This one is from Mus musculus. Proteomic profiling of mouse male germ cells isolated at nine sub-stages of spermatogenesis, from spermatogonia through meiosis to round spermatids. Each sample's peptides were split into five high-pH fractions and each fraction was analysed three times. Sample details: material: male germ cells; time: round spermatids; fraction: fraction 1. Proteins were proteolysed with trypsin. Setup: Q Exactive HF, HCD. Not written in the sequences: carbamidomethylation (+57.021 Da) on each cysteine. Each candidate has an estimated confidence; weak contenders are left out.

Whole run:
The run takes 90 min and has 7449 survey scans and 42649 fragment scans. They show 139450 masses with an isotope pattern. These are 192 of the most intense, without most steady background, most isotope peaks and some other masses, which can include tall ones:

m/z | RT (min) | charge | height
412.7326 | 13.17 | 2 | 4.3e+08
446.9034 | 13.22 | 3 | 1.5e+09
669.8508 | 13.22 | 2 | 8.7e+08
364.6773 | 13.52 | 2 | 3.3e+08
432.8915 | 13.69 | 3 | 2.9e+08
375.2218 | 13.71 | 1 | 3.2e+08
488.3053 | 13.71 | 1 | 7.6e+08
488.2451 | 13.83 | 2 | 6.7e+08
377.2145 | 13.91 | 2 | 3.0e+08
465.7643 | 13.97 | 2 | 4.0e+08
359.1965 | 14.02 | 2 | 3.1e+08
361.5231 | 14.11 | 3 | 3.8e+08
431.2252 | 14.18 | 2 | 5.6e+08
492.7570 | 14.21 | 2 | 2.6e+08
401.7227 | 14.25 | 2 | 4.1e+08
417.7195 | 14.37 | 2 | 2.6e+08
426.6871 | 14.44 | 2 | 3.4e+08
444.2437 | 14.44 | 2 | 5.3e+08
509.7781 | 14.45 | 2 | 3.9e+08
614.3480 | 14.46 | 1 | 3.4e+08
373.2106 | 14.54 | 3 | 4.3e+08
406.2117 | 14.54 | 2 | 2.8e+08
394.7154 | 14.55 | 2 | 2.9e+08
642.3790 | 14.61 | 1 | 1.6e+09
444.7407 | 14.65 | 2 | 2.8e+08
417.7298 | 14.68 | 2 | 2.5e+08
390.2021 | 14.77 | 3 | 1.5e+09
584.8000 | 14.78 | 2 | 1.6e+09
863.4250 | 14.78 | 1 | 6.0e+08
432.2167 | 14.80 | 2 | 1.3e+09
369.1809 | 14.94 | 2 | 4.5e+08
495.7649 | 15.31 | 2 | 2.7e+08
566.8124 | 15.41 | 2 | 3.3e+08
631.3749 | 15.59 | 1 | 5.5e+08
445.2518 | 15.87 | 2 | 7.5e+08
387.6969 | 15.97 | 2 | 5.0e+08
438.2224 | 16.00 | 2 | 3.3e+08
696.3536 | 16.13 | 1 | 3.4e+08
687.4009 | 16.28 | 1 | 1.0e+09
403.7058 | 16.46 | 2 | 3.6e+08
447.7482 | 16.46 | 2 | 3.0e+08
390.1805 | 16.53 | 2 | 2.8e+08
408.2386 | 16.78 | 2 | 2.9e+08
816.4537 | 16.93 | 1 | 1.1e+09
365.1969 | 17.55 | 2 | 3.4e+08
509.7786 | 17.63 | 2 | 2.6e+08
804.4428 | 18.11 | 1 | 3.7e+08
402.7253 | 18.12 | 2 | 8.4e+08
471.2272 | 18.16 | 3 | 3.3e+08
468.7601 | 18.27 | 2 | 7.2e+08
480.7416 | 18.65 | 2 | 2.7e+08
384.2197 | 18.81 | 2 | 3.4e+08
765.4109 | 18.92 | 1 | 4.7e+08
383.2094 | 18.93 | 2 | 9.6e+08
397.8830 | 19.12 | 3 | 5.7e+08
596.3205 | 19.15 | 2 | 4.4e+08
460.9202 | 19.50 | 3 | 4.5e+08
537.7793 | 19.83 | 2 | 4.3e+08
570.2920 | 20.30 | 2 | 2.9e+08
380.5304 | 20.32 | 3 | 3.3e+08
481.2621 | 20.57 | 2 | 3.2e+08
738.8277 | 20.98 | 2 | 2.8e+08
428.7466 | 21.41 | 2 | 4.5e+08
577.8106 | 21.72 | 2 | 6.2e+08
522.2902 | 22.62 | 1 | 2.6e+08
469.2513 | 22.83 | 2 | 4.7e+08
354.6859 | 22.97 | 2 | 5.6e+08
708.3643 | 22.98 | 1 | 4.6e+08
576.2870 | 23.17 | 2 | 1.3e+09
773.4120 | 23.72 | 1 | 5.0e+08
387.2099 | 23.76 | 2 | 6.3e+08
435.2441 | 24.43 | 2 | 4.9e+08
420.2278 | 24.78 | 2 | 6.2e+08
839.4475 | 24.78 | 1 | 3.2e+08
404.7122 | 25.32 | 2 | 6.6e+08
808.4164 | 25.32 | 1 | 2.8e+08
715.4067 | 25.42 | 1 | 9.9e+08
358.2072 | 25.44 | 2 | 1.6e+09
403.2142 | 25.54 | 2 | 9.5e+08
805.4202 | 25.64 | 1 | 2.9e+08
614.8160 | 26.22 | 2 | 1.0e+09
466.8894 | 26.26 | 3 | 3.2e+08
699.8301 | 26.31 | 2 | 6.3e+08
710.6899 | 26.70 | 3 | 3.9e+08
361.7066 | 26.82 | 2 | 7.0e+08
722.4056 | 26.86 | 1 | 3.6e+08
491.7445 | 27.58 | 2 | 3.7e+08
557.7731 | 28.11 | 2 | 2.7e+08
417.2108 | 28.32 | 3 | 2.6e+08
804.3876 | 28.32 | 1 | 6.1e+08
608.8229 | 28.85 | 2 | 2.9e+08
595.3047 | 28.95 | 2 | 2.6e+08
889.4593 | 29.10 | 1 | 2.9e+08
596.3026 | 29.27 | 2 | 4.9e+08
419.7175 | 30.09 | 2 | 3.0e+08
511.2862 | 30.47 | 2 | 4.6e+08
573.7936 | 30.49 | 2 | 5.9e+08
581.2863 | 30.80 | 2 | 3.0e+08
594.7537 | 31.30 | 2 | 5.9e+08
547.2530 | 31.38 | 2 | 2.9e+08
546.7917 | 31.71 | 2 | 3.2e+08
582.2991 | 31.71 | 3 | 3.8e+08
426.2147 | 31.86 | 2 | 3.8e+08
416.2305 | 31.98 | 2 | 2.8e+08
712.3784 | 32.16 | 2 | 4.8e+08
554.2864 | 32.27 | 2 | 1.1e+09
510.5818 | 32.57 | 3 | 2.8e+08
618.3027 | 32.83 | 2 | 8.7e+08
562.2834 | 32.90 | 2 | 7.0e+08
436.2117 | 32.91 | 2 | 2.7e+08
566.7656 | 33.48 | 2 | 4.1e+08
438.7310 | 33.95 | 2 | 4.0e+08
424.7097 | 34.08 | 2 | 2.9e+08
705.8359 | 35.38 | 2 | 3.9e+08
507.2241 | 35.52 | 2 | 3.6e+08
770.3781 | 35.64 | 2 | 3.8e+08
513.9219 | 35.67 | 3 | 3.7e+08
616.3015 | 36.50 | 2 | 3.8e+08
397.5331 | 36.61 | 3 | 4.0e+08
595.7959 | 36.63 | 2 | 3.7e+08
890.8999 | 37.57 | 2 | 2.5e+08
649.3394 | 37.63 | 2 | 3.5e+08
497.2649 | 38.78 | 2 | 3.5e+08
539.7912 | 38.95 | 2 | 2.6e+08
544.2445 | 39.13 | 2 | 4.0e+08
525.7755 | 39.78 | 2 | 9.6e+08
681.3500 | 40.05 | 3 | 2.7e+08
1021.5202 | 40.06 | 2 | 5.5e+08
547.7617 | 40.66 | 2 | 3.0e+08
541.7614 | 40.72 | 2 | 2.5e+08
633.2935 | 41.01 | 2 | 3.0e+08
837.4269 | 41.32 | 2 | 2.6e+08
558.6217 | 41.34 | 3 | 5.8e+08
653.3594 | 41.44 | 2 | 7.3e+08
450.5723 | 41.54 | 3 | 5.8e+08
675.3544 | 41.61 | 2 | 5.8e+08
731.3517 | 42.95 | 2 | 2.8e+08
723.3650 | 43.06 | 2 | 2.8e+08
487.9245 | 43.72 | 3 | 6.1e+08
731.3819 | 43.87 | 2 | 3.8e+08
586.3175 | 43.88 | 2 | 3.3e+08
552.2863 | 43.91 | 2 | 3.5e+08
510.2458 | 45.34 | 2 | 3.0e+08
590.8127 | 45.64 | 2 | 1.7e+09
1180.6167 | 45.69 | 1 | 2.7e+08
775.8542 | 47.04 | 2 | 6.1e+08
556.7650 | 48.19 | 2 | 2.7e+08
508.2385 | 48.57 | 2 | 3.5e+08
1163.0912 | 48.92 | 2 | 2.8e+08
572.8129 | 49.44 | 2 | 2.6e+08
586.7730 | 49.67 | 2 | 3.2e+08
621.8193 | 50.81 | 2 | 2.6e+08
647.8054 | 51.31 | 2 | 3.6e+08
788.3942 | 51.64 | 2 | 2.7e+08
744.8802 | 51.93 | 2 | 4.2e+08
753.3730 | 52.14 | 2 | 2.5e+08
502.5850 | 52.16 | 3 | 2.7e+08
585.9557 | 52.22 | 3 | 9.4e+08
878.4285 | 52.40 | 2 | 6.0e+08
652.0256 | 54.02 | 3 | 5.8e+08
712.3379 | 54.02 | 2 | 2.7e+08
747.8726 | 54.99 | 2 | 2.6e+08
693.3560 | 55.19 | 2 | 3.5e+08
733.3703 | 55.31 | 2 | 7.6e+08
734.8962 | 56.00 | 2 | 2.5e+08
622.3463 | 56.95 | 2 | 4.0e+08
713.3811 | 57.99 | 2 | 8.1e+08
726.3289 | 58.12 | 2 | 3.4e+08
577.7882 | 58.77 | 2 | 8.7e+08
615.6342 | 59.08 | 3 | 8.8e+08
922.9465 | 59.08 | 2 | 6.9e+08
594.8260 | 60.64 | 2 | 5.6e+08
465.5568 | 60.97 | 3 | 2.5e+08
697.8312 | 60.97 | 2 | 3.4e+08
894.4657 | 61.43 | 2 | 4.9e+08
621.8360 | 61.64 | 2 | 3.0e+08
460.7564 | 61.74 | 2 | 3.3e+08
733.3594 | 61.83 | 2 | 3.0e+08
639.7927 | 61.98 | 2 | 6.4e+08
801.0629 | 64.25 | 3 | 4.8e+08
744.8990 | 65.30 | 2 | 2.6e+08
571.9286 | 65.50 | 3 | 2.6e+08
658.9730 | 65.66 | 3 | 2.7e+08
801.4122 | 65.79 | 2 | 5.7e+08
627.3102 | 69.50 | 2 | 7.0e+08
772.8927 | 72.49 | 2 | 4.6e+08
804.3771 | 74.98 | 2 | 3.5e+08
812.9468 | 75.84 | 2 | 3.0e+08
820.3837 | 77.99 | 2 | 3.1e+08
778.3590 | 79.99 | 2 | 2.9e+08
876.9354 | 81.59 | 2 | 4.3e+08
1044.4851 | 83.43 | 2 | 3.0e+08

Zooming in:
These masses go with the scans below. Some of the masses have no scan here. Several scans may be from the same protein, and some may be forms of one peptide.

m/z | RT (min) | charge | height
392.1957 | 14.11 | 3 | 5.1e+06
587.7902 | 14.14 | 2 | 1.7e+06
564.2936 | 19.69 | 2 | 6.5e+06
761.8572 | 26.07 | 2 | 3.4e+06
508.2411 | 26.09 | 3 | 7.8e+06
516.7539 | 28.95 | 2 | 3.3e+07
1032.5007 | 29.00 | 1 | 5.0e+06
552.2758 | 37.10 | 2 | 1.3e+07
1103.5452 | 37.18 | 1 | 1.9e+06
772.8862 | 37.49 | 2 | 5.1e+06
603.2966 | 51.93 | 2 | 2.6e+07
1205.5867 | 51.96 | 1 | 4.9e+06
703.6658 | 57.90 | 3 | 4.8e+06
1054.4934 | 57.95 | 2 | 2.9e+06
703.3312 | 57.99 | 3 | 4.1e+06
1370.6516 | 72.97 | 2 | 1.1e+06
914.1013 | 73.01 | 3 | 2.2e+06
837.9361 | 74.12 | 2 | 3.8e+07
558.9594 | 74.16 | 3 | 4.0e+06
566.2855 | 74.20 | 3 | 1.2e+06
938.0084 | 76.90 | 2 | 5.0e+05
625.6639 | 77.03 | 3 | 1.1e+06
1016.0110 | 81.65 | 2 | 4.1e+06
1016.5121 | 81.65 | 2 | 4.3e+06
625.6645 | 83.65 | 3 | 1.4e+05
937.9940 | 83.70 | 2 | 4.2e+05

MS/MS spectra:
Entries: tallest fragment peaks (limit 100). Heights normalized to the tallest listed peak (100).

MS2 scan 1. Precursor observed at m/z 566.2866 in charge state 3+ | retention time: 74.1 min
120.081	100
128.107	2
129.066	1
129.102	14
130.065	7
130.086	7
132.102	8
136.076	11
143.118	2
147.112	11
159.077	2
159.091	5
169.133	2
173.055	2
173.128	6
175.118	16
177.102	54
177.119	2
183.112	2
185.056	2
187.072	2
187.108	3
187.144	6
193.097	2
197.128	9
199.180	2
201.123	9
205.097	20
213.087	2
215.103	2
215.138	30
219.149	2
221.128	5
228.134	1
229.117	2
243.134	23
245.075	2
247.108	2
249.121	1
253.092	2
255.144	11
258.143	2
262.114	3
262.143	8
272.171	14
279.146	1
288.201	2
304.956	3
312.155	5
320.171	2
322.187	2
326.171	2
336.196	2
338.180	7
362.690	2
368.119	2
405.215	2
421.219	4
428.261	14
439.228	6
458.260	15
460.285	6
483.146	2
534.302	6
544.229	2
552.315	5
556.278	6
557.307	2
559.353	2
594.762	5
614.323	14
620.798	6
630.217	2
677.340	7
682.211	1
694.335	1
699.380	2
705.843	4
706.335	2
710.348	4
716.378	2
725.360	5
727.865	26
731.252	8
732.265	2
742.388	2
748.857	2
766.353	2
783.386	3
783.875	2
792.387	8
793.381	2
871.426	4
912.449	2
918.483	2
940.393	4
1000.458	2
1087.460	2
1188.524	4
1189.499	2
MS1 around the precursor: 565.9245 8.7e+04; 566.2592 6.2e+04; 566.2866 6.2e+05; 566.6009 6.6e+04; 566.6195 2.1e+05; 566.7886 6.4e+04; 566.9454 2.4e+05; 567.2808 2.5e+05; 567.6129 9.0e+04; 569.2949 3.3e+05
Annotated peaks:
ion	m/z
Imm-F	120.081
a2	215.138
y13²⁺	727.865
b2	243.134
y1	175.118
y6	614.323
y4	428.261
y2	272.171
y2-NH3	255.144
int TV	201.123
int VP	197.128
y14²⁺	792.387
y12²⁺	677.340
y11²⁺	620.798
int TV-CO	173.128
y7-NH3	725.360
y14-H2O²⁺	783.386
b3-H2O	326.171
y5	557.307
int GE	187.072
y14-NH3²⁺	783.875
int VP-CO	169.133
y7	742.388
int TV-H2O	183.112
int GE-CO	159.077
y7-H2O²⁺	362.690
Possible sequences: {"LETLETVFQGEGVPR with a sodium ion in place of a proton (+21.982 Da) (unlocalised)": "90%"}
Protein: Beta-gamma crystallin domain containing 3 (Crybg3, A0A338P6N4)

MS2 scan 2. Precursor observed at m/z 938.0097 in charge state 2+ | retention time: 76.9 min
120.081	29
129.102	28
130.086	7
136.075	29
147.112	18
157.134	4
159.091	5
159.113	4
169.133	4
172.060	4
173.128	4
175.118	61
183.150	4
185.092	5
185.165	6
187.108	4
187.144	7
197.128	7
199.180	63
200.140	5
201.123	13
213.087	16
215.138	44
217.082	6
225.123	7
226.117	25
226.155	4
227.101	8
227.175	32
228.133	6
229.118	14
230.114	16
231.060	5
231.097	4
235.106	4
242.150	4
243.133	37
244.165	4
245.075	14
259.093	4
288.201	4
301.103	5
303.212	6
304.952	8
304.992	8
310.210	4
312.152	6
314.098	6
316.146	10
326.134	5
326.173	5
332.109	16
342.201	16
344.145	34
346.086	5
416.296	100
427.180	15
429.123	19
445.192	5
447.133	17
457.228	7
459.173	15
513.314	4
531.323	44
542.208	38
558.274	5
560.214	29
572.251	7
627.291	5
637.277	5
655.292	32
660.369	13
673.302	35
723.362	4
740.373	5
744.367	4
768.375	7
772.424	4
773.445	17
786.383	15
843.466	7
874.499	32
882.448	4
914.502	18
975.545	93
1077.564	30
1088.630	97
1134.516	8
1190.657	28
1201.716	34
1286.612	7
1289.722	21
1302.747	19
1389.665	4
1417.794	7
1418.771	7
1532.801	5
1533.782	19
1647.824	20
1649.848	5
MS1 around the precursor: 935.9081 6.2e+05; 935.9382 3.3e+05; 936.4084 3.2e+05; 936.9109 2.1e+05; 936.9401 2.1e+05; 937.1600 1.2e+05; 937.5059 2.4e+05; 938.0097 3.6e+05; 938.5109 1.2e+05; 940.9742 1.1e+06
Annotated peaks:
ion	m/z
y1	175.118
a2	215.138
b2	243.133
int VN(deam)E	344.145
y9	1077.564
Imm-Y	136.075
y10	1190.657
y11	1289.722
y13	1533.782
y8	914.502
b3	342.201
y12	1418.771
y7	843.466
b4	457.228
b2-H2O	225.123
int VN(deam)E-H2O	326.134
y2	288.201
y6	772.424
Possible sequences: {"ELVN(deam)EVIYAAQENLIR": "60%", "ELVNEVIYAAQENLIR as its M+1 isotope": "25%"}
The 1 Da shift has two readings: isotope or deamidation.
Protein: Beta-gamma crystallin domain containing 3 (Crybg3, A0A338P6N4)

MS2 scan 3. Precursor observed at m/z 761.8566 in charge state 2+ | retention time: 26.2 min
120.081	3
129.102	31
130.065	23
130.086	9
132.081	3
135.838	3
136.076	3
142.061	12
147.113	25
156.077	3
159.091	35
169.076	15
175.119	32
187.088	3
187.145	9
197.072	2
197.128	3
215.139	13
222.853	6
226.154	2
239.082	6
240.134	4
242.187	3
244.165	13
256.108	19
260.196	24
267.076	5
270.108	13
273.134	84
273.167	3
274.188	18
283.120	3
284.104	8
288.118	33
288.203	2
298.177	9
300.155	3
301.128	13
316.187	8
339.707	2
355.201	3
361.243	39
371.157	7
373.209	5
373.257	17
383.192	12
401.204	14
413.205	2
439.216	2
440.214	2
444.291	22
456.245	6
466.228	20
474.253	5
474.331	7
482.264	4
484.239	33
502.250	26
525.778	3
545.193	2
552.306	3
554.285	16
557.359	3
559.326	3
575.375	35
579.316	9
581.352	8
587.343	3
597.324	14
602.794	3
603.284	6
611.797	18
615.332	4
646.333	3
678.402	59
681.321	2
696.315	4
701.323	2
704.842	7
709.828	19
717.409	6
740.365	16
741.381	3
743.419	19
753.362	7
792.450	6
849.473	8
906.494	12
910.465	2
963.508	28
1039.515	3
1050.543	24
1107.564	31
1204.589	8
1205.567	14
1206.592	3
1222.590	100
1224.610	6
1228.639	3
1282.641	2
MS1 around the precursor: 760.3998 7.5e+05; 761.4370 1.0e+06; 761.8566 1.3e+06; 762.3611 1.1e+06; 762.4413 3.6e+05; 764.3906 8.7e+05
Annotated peaks:
ion	m/z
y13	1222.590
a2	273.134
y6	678.402
Imm-W	159.091
y1	175.119
y12	1107.564
y10	963.508
y11	1050.543
y4	444.291
y13²⁺	611.797
y2	274.188
y3	373.257
y12²⁺	554.285
y13-NH3	1205.567
b2	301.128
y9	906.494
y5	581.352
b2-NH3	284.104
y8	849.473
y13-H2O	1204.589
precursor-NH3²⁺	753.362
y14²⁺	704.842
y13-NH3²⁺	603.284
y7	792.450
y14-NH3²⁺	696.315
y10²⁺	482.264
y11²⁺	525.778
y13-H2O²⁺	602.794
b2-H2O	283.120
Possible sequences: {"NWN(deam)GSGGGNPHAVVR": "99%"}
Protein: Beta-gamma crystallin domain containing 3 (Crybg3, A0A338P6N4)

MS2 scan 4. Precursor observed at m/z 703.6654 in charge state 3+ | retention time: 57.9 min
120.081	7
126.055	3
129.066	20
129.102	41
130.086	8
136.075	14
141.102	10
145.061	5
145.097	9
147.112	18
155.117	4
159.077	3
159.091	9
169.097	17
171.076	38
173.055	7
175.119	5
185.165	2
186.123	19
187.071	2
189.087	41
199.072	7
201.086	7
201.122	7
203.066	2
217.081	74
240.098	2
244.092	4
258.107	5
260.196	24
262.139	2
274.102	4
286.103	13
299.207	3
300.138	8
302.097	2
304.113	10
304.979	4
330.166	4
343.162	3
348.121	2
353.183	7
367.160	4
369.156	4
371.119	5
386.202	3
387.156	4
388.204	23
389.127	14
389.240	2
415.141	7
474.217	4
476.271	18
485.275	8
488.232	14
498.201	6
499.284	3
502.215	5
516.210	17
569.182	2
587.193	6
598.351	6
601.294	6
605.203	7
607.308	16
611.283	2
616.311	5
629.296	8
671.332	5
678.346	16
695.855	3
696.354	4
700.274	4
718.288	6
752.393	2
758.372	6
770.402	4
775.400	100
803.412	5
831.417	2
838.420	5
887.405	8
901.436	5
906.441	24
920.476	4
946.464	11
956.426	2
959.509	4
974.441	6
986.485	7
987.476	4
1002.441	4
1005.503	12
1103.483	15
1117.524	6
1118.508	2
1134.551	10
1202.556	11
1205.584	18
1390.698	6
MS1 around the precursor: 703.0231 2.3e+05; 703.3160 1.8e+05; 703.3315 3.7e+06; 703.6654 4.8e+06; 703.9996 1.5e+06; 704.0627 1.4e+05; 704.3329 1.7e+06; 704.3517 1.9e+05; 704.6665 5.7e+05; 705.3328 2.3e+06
Annotated peaks:
ion	m/z
y7	775.400
b2	217.081
a2	189.087
y1-H2O	129.102
y8	906.441
y2	260.196
y7²⁺	388.204
int GK	186.123
y11	1205.584
y1	147.112
y4	476.271
int PA	169.097
int PAMSE	516.210
y6	678.346
y5	607.308
b11	1103.483
int DSEG	389.127
b3-H2O	286.103
y9	1005.503
y18²⁺	946.464
b12	1202.556
y10	1134.551
int PA-CO	141.102
b3	304.113
y1-NH3	130.086
int PAMSEL	629.296
int MPA	300.138
b6	605.203
b2-H2O	199.072
int AE	201.086
int GD	173.055
b4-H2O	415.141
y13	1390.698
b10	974.441
y10-NH3	1117.524
b6-H2O	587.193
y7-NH3	758.372
b7	718.288
y16²⁺	838.420
int GD-CO	145.061
y13²⁺ isotope	696.354
int SEG	274.102
b7-H2O	700.274
int SEL	330.166
y13²⁺	695.855
int GKAE	386.202
int GDIG	343.162
int IGK	299.207
int EG-CO	159.077
int MSE	348.121
y3	389.240
int EG	187.071
b10-H2O	956.426
int EGD	302.097
y14²⁺	752.393
int DS	203.066
Possible sequences: {"TDSEGDIGKAEVMPAMSELK as its M+1 isotope": "99%"}
Protein: Beta-gamma crystallin domain containing 3 (Crybg3, A0A338P6N4)

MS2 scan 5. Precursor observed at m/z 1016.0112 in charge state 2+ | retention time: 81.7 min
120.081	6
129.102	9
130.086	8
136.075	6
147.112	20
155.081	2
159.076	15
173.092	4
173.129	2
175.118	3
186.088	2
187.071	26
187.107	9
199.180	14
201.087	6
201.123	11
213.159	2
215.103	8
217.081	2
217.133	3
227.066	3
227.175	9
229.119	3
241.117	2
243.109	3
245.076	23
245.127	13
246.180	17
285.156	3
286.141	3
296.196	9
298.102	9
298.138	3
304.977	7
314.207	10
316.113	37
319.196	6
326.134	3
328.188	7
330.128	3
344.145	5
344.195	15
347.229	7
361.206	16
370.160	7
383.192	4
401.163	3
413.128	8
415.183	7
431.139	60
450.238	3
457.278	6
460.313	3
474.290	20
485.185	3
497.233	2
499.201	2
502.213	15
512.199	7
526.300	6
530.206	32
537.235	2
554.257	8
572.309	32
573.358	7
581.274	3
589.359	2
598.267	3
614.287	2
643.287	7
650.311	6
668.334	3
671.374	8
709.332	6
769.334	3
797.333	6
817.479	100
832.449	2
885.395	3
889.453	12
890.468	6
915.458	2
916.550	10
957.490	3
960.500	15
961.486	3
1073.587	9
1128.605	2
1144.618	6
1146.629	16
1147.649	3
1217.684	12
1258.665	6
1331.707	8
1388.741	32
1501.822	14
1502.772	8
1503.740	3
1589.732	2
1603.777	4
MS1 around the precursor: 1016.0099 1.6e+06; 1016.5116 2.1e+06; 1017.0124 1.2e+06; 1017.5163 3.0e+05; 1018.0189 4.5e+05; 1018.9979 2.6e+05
Annotated peaks:
ion	m/z
y7	817.479
b4	431.139
b3	316.113
y13	1388.741
int PFVLD	572.309
b5	530.206
b2	187.071
int ED	245.076
y1	147.112
y4	474.290
y2	246.180
y3	361.206
y10	1146.629
a2	159.076
a5	502.213
int VPF	344.195
y14	1501.822
int PF	245.127
y11	1217.684
int TV	201.123
y8	916.550
int DV-CO	187.107
b3-H2O	298.102
y1-H2O	129.102
int DV	215.103
b4-H2O	413.128
int PFVLDV	671.374
y1-NH3	130.086
y12	1331.707
int AEDV	415.183
y5	573.358
int DVL	328.188
b6	643.287
b5-H2O	512.199
Imm-F	120.081
int PFVL	457.278
b8-NH3	797.333
int AE	201.087
int EDV	344.145
int AE-CO	173.092
int ED-H2O	227.066
b9	885.395
int LD	229.119
int LGN	285.156
int GNA	243.109
int PF-CO	217.133
int EDV-H2O	326.134
int TV-CO	173.129
int NA	186.088
int VL	213.159
int ED-CO	217.081
Possible sequences: {"DAEDVLGNAETVPFVLDVK": "99%"}
Protein: Beta-gamma crystallin domain containing 3 (Crybg3, A0A338P6N4)
Probably mixed in: LISLTDENALAGNEELTVK/2 at m/z 1015.53, with b2 227.175, b3 314.207, y3 347.229, y4 460.313, y8 889.453, b9 957.490, y9 960.500, y11 1144.618, y12 1258.665, y15 1603.777

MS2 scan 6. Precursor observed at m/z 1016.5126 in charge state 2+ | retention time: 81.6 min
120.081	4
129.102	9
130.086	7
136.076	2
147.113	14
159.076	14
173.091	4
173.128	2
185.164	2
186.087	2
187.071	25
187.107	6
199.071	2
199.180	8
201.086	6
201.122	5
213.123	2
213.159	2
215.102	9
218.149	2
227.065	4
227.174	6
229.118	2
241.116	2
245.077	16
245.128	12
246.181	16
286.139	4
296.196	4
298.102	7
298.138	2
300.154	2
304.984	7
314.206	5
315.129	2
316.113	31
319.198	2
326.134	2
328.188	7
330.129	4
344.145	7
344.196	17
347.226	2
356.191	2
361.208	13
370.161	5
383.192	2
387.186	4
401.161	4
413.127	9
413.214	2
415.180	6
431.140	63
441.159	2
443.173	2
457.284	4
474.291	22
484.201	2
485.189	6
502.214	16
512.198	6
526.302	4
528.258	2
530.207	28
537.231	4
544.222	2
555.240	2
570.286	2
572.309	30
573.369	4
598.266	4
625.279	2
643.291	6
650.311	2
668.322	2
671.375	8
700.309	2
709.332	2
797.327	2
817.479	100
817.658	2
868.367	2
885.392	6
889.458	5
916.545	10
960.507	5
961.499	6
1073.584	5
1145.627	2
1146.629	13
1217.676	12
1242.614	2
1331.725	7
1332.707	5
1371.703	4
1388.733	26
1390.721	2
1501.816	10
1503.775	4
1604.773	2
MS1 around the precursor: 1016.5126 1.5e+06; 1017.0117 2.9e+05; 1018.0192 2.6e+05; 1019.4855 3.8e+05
Annotated peaks:
ion	m/z
y7	817.479
b4	431.140
b3	316.113
int PFVLD	572.309
b5	530.207
y13	1388.733
b2	187.071
y4	474.291
int VPF	344.196
int ED	245.077
a5	502.214
y2	246.181
a2	159.076
y1	147.113
y10	1146.629
y3	361.208
y11	1217.676
int PF	245.128
y14	1501.816
y8	916.545
y1-H2O	129.102
int DV	215.102
b4-H2O	413.127
int PFVLDV	671.375
y1-NH3	130.086
int DVL	328.188
b3-H2O	298.102
int EDV	344.145
y12	1331.725
int AEDV	415.180
b9	885.392
int AE	201.086
b6	643.291
b5-H2O	512.198
int DV-CO	187.107
int TV	201.122
int ED-H2O	227.065
y13-NH3	1371.703
Imm-F	120.081
int AE-CO	173.091
int LD	229.118
int VL	213.159
int NA	186.087
int VL-CO	185.164
int EDV-H2O	326.134
int LGNA	356.191
int TV-CO	173.128
b9-NH3	868.367
b8-NH3	797.327
b7	700.309
b6-H2O	625.279
int NAE	315.129
Possible sequences: {"DAEDVLGNAETVPFVLDVK as its M+1 isotope": "99%"}
Protein: Beta-gamma crystallin domain containing 3 (Crybg3, A0A338P6N4)

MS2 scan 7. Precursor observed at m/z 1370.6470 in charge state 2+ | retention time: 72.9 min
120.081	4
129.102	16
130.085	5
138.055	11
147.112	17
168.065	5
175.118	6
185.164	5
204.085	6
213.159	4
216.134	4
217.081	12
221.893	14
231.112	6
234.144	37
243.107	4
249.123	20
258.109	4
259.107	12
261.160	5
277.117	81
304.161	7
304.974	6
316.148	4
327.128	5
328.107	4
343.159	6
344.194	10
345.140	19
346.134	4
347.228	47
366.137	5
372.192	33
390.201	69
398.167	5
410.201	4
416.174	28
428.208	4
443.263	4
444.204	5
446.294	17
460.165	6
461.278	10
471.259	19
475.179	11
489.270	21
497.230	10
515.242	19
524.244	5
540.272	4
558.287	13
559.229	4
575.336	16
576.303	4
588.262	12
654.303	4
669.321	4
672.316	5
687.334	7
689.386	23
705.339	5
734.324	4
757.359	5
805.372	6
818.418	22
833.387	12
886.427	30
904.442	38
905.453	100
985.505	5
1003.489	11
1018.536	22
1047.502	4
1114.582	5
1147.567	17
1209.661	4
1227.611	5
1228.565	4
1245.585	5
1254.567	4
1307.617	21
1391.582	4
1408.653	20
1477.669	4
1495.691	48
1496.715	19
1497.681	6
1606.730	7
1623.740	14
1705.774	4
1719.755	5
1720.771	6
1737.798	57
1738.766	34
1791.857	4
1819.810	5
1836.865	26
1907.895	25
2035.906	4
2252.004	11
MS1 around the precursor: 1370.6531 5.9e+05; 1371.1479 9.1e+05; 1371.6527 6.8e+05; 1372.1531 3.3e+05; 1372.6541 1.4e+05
Annotated peaks:
ion	m/z
y8	905.453
b2	277.117
b3	390.201
y15	1737.798
y13	1495.691
y3	347.228
b8	904.442
y2	234.144
b3-H2O	372.192
b8-H2O	886.427
int SEQA	416.174
y16	1836.865
y17	1907.895
y6	689.386
y9	1018.536
y7	818.418
y11	1307.617
b4	489.270
a2	249.123
y12	1408.653
int SEQ	345.140
b4-H2O	471.259
y10	1147.567
y1	147.112
y4	446.294
y1-H2O	129.102
y5	575.336
y14	1623.740
b5-H2O	558.287
int SE	217.081
b2-H2O	259.107
b9	1003.489
y20	2252.004
a4	461.278
y14-NH3	1606.730
b6-H2O	687.334
int SENE	460.165
int NEV	343.159
y15-NH3	1720.771
int VSEQ	444.204
b6	705.339
y16-NH3	1819.810
y1-NH3	130.085
int LV-CO	185.164
b9-H2O	985.505
int SEQ-H2O	327.128
b11-H2O	1227.611
int FL	261.160
y15-H2O	1719.755
y13-H2O	1477.669
int VSE	316.148
b11-NH3	1228.565
b5	576.303
int LV	213.159
y2-H2O	216.134
Imm-F	120.081
int EQ	258.109
int NQ	243.107
Possible sequences: {"EFLVSEQAVNQSTCEISENEVLSK": "99%"}
Protein: Beta-gamma crystallin domain containing 3 (Crybg3, A0A338P6N4)

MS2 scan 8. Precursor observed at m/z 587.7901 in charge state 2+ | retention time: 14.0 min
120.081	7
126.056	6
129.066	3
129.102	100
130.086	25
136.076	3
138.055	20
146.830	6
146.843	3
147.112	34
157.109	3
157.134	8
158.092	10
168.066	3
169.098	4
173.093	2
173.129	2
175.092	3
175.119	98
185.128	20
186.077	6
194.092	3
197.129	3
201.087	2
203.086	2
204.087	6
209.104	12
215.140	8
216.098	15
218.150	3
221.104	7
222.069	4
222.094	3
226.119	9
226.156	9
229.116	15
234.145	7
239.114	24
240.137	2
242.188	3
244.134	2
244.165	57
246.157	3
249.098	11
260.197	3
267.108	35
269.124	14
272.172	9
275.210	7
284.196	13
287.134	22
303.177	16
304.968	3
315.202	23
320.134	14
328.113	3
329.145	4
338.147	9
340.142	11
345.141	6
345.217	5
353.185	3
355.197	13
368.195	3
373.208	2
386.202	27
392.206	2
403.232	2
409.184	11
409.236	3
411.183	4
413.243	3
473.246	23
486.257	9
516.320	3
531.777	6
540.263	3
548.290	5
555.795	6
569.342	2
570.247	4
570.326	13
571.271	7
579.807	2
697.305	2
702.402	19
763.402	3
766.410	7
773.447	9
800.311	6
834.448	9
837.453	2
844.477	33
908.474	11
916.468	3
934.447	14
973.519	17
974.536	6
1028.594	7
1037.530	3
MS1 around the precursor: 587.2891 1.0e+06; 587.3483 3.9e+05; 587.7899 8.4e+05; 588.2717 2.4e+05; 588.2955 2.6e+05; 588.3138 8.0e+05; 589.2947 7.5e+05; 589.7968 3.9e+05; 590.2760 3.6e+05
Annotated peaks:
ion	m/z
y1	175.119
b2	267.108
y8-CH4SO	844.477
a2	239.114
y6-CH4SO	702.402
y9-CH4SO	973.519
b3-H2O	320.134
b2-H2O	249.098
y8	908.474
b4	409.184
y1-NH3	158.092
y7-CH4SO	773.447
b3	338.147
y6	766.410
precursor-CH4SO²⁺	555.795
y9	1037.530
y3	409.236
y1-H2O	157.109
y3-NH3	392.206
y7	837.453
int AAP	240.137
Possible sequences: {"HEAAPLM(ox)PHR": "99%"}
Protein: Beta-gamma crystallin domain containing 3 (Crybg3, A0A338P6N4)

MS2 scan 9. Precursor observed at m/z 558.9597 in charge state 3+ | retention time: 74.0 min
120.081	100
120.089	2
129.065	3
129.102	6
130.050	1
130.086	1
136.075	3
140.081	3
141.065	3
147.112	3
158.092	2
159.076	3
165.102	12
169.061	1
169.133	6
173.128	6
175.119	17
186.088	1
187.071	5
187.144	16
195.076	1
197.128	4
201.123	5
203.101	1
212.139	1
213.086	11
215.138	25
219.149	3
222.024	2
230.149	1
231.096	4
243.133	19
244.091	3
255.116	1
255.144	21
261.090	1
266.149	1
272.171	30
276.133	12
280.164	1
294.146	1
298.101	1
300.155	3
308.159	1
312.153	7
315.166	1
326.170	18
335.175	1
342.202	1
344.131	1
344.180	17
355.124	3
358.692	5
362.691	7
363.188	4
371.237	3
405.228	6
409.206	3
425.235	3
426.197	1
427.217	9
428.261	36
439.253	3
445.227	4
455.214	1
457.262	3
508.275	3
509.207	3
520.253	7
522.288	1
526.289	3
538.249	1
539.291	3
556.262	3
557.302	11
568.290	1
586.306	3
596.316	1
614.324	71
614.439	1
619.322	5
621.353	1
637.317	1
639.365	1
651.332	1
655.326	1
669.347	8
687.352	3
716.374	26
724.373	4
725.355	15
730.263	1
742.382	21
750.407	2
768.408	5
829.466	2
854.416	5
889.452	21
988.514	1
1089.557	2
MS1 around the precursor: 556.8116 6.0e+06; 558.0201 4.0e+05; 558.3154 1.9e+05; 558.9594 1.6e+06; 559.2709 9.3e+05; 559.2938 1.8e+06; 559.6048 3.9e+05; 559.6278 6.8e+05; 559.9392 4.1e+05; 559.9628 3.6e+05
Against scan 1, the neutral mass is about 21.98 Da lighter. The peaks in common include scan 1's b2, y1, y2, y4, y5, y6 and y7.
Annotated peaks:
ion	m/z
Imm-F	120.081
y6	614.324
y4	428.261
y2	272.171
a2	215.138
y2-NH3	255.144
y7	742.382
y8	889.452
b2	243.133
b3-H2O	326.170
y1	175.119
b3	344.180
y7-NH3	725.355
int FQ	276.133
y5	557.302
int ET-H2O	213.086
b6-H2O	669.347
y7-H2O²⁺	362.691
int VP-CO	169.133
int TV-CO	173.128
int TV	201.123
int GE	187.071
b7-H2O	768.408
int VP	197.128
int ET	231.096
y7-H2O	724.373
y8²⁺	445.227
int GEG	244.091
b4-H2O	439.253
y3	371.237
int GE-CO	159.076
b6	687.352
y5-H2O	539.291
b5	586.306
b4	457.262
y1-NH3	158.092
y10	1089.557
int QG	186.088
y6-H2O	596.316
b5-H2O	568.290
y9	988.514
int GE-H2O	169.061
int ET-CO	203.101
Possible sequences: {"LETLETVFQGEGVPR": "99%"}
Protein: Beta-gamma crystallin domain containing 3 (Crybg3, A0A338P6N4)
Probably mixed in: GAEEMETVIPVDVMR/3 at m/z 559.27, with b2 129.065, y3 405.228, y4 520.253, y5 619.322, y6 716.374

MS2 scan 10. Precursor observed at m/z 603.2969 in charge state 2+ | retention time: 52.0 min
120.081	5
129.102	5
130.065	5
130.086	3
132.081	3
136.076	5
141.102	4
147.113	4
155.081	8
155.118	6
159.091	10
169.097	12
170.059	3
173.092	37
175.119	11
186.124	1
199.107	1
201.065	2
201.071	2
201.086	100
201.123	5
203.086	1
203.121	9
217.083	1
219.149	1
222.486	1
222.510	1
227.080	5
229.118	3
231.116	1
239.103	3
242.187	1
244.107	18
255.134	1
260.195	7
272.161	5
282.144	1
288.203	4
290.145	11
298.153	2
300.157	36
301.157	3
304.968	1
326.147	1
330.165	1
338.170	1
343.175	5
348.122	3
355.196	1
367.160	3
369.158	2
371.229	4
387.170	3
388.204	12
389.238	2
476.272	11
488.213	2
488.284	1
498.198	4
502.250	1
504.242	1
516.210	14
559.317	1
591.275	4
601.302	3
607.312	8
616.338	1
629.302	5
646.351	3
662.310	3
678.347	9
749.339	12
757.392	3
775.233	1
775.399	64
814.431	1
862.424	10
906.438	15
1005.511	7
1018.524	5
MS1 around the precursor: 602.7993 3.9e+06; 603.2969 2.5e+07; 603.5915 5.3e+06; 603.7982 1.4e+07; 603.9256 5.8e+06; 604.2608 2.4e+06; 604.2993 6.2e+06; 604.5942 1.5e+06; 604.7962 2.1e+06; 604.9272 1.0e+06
Annotated peaks:
ion	m/z
b2	201.086
y7	775.399
a2	173.092
b3	300.157
y8	906.438
int PAMSE	516.210
int PA	169.097
y7²⁺	388.204
y4	476.272
y6	678.347
int VM-CO	203.121
y5	607.312
y2	260.195
y9	1005.511
a3	272.161
y1-H2O	129.102
int EV-CO	201.123
y1	147.113
int PA-CO	141.102
y3-H2O	371.229
int MSE	348.122
int PAMS	387.170
y7-H2O	757.392
int EV	229.118
y1-NH3	130.086
y3	389.238
int AM	203.086
b3-H2O	282.144
int VM	231.116
int SE	217.083
int SEL	330.165
y2-H2O	242.187
Possible sequences: {"AEVMPAMSELK": "99%"}
Protein: Beta-gamma crystallin domain containing 3 (Crybg3, A0A338P6N4)

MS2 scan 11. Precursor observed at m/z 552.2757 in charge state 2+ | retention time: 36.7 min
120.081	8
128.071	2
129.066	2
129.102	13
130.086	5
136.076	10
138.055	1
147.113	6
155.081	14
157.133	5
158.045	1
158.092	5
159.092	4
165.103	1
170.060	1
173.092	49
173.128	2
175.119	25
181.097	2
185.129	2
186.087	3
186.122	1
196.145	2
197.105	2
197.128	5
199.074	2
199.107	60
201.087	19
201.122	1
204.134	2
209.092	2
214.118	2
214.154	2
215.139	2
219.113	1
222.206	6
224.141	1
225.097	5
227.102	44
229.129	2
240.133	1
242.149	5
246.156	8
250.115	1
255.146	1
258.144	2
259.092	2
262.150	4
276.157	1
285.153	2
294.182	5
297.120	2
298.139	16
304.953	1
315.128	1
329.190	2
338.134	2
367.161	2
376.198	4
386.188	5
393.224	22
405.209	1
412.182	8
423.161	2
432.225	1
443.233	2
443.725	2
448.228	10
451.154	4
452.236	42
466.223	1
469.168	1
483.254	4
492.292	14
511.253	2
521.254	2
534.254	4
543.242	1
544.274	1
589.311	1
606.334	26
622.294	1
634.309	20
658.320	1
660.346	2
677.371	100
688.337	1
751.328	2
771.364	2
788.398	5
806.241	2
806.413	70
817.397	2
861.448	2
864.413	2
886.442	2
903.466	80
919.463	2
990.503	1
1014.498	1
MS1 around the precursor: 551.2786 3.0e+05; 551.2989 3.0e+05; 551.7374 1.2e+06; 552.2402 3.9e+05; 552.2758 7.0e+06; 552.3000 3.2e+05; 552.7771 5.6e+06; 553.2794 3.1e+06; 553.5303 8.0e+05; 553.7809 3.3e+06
Annotated peaks:
ion	m/z
y6	677.371
y8	903.466
y7	806.413
int EP-CO	199.107
a2	173.092
int EP	227.102
y8²⁺	452.236
y5	606.334
y1	175.119
y3	393.224
b2	201.087
b3	298.139
y4	492.292
y2	246.156
int PEAN	412.182
Imm-F	120.081
y7-H2O	788.398
y1-NH3	158.092
y3-NH3	376.198
int AN	186.087
int PEANV	511.253
y8-H2O²⁺	443.233
y6-NH3	660.346
int ANV	285.153
y8-NH3²⁺	443.725
y2-NH3	229.129
int NV	214.118
y8-NH3	886.442
int EAN-H2O	297.120
int EP-H2O	209.092
int EAN	315.128
int PEANVF	658.320
int FA	219.113
y5-NH3	589.311
int ANVF	432.225
y9-H2O	1014.498
int NV-CO	186.122
Possible sequences: {"AEPEANVFAR": "99%"}
Protein: Beta-gamma crystallin domain containing 3 (Crybg3, A0A338P6N4)

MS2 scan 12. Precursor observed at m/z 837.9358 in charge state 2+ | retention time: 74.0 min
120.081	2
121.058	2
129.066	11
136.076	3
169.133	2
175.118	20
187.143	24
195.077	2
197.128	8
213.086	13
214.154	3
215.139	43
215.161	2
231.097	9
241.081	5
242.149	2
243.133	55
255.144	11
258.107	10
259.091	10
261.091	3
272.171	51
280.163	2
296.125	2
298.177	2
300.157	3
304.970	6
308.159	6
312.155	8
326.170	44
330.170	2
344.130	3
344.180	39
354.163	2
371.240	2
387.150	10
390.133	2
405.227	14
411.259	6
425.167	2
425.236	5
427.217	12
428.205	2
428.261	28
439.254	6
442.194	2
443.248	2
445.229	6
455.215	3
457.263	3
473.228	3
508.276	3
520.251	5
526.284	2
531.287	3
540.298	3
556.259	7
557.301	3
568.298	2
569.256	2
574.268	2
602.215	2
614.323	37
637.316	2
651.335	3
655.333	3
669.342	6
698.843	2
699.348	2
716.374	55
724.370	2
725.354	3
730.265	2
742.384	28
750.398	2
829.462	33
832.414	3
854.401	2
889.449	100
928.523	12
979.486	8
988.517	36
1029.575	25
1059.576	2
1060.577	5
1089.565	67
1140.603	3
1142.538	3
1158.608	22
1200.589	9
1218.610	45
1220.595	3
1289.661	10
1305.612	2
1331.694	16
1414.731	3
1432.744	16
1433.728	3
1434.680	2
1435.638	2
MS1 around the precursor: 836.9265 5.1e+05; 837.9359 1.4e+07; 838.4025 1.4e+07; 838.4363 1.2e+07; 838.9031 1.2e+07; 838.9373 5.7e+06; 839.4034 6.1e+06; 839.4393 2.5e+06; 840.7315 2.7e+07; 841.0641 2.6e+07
Same neutral mass as scan 9, in a different charge state and at about the same time. The peaks in common include scan 9's y4, y5, y6, y7, y8, y8²⁺, y9 and y10.
Annotated peaks:
ion	m/z
y8	889.449
y10	1089.565
b2	243.133
y2	272.171
y11	1218.610
b3-H2O	326.170
a2	215.139
b3	344.180
y6	614.323
y9	988.517
y7	742.384
y4	428.261
y1	175.118
y12	1331.694
y13	1432.744
int ET-H2O	213.086
y2-NH3	255.144
y11-H2O	1200.589
int ET	231.097
int VP	197.128
b4-H2O	439.254
y8²⁺	445.229
b6-H2O	669.342
y7-NH3	725.354
y13-H2O	1414.731
b4	457.263
y5	557.301
Imm-F	120.081
b5-H2O	568.298
int LETV	443.248
int VP-CO	169.133
y3	371.240
y7-H2O	724.370
Possible sequences: {"LETLETVFQGEGVPR": "99%"}
Protein: Beta-gamma crystallin domain containing 3 (Crybg3, A0A338P6N4)
Probably mixed in: GAEEMETVIPVDVMR/2 at m/z 838.40, with b2 129.066, b3 258.107, b4 387.150, y3 405.227, y4 520.251, y6 716.374, y7 829.462, y8 928.523, y9 1029.575, y10 1158.608, y11 1289.661

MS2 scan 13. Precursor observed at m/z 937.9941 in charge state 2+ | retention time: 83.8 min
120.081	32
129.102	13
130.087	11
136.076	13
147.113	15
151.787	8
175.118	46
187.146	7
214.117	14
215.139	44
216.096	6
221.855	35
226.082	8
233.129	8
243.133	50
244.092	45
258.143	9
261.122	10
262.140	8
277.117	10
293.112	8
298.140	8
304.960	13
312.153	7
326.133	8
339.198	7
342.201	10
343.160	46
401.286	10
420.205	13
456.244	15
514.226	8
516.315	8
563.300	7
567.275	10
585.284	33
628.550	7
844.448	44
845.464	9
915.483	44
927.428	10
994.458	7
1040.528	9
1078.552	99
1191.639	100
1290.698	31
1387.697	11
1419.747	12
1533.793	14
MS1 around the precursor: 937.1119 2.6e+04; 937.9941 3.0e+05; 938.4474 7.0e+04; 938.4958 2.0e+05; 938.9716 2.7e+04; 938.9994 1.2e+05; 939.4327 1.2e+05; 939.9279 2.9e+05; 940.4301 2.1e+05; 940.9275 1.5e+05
Annotated peaks:
ion	m/z
y10	1191.639
y9	1078.552
b2	243.133
y1	175.118
int VNE	343.160
int NE	244.092
y7	844.448
a2	215.139
y8	915.483
b5	585.284
y11	1290.698
b4	456.244
y13	1533.793
int VN	214.117
Imm-Y	136.076
y12	1419.747
y3	401.286
b5-H2O	567.275
b3	342.201
int NE-H2O	226.082
y4	516.315
int NE-CO	216.096
Possible sequences: {"ELVNEVIYAAQEN(deam)LIR": "98%"}
Protein: Beta-gamma crystallin domain containing 3 (Crybg3, A0A338P6N4)

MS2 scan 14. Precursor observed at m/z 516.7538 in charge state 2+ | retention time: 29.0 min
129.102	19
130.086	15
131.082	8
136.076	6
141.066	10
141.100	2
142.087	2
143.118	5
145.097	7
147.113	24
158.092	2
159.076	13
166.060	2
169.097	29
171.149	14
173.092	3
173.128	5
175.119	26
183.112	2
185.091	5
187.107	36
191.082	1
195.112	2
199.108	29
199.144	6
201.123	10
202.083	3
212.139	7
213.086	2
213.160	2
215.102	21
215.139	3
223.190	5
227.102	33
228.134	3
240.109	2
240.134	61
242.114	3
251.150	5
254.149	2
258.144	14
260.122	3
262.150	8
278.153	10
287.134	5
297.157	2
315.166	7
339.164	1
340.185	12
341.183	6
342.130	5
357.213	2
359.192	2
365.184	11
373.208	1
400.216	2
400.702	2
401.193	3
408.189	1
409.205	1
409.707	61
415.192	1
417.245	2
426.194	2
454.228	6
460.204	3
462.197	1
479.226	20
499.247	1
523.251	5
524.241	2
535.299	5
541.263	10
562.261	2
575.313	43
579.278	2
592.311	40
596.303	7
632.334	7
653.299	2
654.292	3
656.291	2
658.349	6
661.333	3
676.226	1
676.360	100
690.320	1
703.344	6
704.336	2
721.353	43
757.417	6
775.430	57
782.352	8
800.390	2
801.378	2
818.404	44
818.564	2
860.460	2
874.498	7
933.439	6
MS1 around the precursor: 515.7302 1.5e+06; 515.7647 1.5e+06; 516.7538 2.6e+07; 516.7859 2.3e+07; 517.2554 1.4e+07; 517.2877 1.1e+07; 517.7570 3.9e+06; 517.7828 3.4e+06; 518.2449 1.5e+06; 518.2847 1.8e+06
Annotated peaks:
ion	m/z
y7²⁺	409.707
y7	818.404
y6	721.353
y5	592.311
a2	187.107
y1	147.113
b2	215.102
y4	479.226
y1-H2O	129.102
y1-NH3	130.086
int PEL	340.185
y3	365.184
y2	278.153
int PELNS	541.263
int LNS	315.166
y8	933.439
y6-H2O	703.344
int PELN	454.228
int DPE	342.130
y7-NH3²⁺	401.193
y7-NH3	801.378
y7-H2O	800.390
int LNS-H2O	297.157
y7-H2O²⁺	400.702
y4-NH3	462.197
Possible sequences: {"VDPELNSMK": "99%"}
Protein: Beta-gamma crystallin domain containing 3 (Crybg3, A0A338P6N4)

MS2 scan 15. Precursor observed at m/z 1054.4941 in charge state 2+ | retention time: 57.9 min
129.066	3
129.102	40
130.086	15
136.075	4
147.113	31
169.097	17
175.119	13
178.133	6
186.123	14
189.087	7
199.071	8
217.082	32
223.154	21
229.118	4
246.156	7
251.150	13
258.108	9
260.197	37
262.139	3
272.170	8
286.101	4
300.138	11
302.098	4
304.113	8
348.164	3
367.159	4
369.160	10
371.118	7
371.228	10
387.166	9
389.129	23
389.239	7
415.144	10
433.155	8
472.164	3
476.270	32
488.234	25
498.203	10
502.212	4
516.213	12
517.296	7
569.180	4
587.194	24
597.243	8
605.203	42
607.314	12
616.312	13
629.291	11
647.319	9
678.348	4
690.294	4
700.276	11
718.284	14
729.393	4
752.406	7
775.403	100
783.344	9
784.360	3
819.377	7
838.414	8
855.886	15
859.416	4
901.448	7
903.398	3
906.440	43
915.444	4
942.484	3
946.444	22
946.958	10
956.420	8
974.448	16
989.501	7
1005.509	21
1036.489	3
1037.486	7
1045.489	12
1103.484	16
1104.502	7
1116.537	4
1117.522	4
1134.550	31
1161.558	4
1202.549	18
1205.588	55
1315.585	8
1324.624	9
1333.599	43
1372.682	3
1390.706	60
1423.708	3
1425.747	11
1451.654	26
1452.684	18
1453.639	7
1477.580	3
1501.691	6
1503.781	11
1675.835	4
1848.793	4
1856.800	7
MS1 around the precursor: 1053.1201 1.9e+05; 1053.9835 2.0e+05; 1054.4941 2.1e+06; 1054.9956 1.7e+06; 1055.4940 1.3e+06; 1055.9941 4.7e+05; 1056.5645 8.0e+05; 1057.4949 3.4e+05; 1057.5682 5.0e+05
Compared with scan 10, this peptide measures about 902.39 Da heavier. Recurring here: scan 10's y2, y3, y4, y5, y6, y7, y8 and y9. Shifted by that mass: scan 10's b2 to 1103.484 (b11 here), b3 to 1202.549 (b12 here).
Annotated peaks:
ion	m/z
y7	775.403
y13	1390.706
y11	1205.588
y8	906.440
b13	1333.599
b6	605.203
y1-H2O	129.102
y2	260.197
b2	217.082
y4	476.270
y10	1134.550
y1	147.113
b6-H2O	587.194
int DSEG	389.129
a10	946.444
y9	1005.509
b12	1202.549
int PA	169.097
b11	1103.484
b10	974.448
y1-NH3	130.086
b7	718.284
int GK	186.123
precursor-H2O²⁺	1045.489
y5	607.314
int PAMSE	516.213
int MPA	300.138
y14	1503.781
b7-H2O	700.276
int PAMSEL	629.291
b4-H2O	415.144
y3-H2O	371.228
int PAMS	387.166
b3	304.113
y16²⁺	838.414
b13-H2O	1315.585
b4	433.155
b2-H2O	199.071
a2	189.087
y3	389.239
b15	1501.691
b18	1848.793
b3-H2O	286.101
a7	690.294
y16	1675.835
int EGD	302.098
int DI	229.118
y10-H2O	1116.537
y10-NH3	1117.522
y6	678.348
y13-H2O	1372.682
b9	903.398
b5-H2O	472.164
Possible sequences: {"TDSEGDIGKAEVMPAMSELK": "99%"}
Protein: Beta-gamma crystallin domain containing 3 (Crybg3, A0A338P6N4)

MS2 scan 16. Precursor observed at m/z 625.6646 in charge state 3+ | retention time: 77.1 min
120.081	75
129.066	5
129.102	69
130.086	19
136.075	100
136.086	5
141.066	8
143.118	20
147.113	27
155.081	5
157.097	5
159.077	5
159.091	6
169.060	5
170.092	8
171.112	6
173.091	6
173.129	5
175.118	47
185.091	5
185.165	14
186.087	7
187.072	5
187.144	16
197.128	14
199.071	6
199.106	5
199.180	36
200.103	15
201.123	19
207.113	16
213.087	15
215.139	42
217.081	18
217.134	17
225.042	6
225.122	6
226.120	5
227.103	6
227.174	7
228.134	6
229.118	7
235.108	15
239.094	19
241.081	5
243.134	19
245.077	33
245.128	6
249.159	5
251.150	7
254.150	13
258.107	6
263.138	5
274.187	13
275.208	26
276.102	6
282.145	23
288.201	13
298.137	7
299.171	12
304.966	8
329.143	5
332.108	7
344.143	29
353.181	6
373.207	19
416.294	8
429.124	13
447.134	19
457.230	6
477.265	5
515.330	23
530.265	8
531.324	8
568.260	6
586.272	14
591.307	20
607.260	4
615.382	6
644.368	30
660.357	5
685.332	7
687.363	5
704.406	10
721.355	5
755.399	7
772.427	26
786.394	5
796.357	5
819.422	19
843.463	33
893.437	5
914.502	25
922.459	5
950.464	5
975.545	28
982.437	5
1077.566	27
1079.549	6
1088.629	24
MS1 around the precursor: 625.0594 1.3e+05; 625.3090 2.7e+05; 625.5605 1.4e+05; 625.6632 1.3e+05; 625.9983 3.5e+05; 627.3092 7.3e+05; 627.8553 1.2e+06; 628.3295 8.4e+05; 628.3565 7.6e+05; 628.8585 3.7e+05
Annotated peaks:
ion	m/z
Imm-Y	136.075
y1	175.118
a2	215.139
y7	843.463
y5	644.368
int VN(deam)E	344.143
y9	1077.566
y6	772.427
y8	914.502
y4	515.330
b2	243.134
b5	586.272
y2	288.201
b6	685.332
y6-NH3	755.399
b5-H2O	568.260
b2-H2O	225.122
b4	457.230
int AQE	329.143
Possible sequences: {"ELVN(deam)EVIYAAQENLIR": "98%"}
Protein: Beta-gamma crystallin domain containing 3 (Crybg3, A0A338P6N4)

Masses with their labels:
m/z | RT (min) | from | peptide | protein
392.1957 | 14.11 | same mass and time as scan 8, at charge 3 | HEAAPLM(ox)PHR | Crybg3
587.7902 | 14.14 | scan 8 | HEAAPLM(ox)PHR | Crybg3
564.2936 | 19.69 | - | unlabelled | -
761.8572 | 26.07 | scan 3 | NWN(deam)GSGGGNPHAVVR | Crybg3
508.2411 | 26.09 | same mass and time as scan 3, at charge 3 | NWN(deam)GSGGGNPHAVVR | Crybg3
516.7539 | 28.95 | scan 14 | VDPELNSMK | Crybg3
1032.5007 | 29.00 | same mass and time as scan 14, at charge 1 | VDPELNSMK | Crybg3
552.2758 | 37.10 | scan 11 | AEPEANVFAR | Crybg3
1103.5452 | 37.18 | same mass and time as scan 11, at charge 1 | AEPEANVFAR | Crybg3
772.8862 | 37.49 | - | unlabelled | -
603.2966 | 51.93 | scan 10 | AEVMPAMSELK | Crybg3
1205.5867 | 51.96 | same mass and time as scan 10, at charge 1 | AEVMPAMSELK | Crybg3
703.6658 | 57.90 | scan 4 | TDSEGDIGKAEVMPAMSELK as its M+1 isotope | Crybg3
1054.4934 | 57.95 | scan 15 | TDSEGDIGKAEVMPAMSELK | Crybg3
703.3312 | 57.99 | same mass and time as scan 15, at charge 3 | TDSEGDIGKAEVMPAMSELK | Crybg3
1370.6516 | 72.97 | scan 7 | EFLVSEQAVNQSTCEISENEVLSK | Crybg3
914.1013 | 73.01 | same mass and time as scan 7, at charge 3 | EFLVSEQAVNQSTCEISENEVLSK | Crybg3
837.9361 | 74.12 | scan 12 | LETLETVFQGEGVPR | Crybg3
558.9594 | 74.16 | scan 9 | LETLETVFQGEGVPR | Crybg3
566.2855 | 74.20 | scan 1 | LETLETVFQGEGVPR with a sodium ion in place of a proton (+21.982 Da) (unlocalised) | Crybg3
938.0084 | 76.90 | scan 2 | ELVN(deam)EVIYAAQENLIR (uncertain) | Crybg3
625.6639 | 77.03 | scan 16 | ELVN(deam)EVIYAAQENLIR | Crybg3
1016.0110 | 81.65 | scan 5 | DAEDVLGNAETVPFVLDVK | Crybg3
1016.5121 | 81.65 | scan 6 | DAEDVLGNAETVPFVLDVK as its M+1 isotope | Crybg3
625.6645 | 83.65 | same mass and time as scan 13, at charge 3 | ELVNEVIYAAQEN(deam)LIR | Crybg3
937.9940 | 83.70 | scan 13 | ELVNEVIYAAQEN(deam)LIR | Crybg3

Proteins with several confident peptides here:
- Scans 1, 2, 3, 4, 5, 6, 7, 8, 9, 10, 11, 12, 13, 14, 15 and 16: 10 peptides of Beta-gamma crystallin domain containing 3 (Crybg3, A0A338P6N4). These scans cover residues 1287-1302, 1323-1361, 1401-1415, 1542-1551, 1557-1575, 1605-1624 and 1771-1789 of its 2952 residues.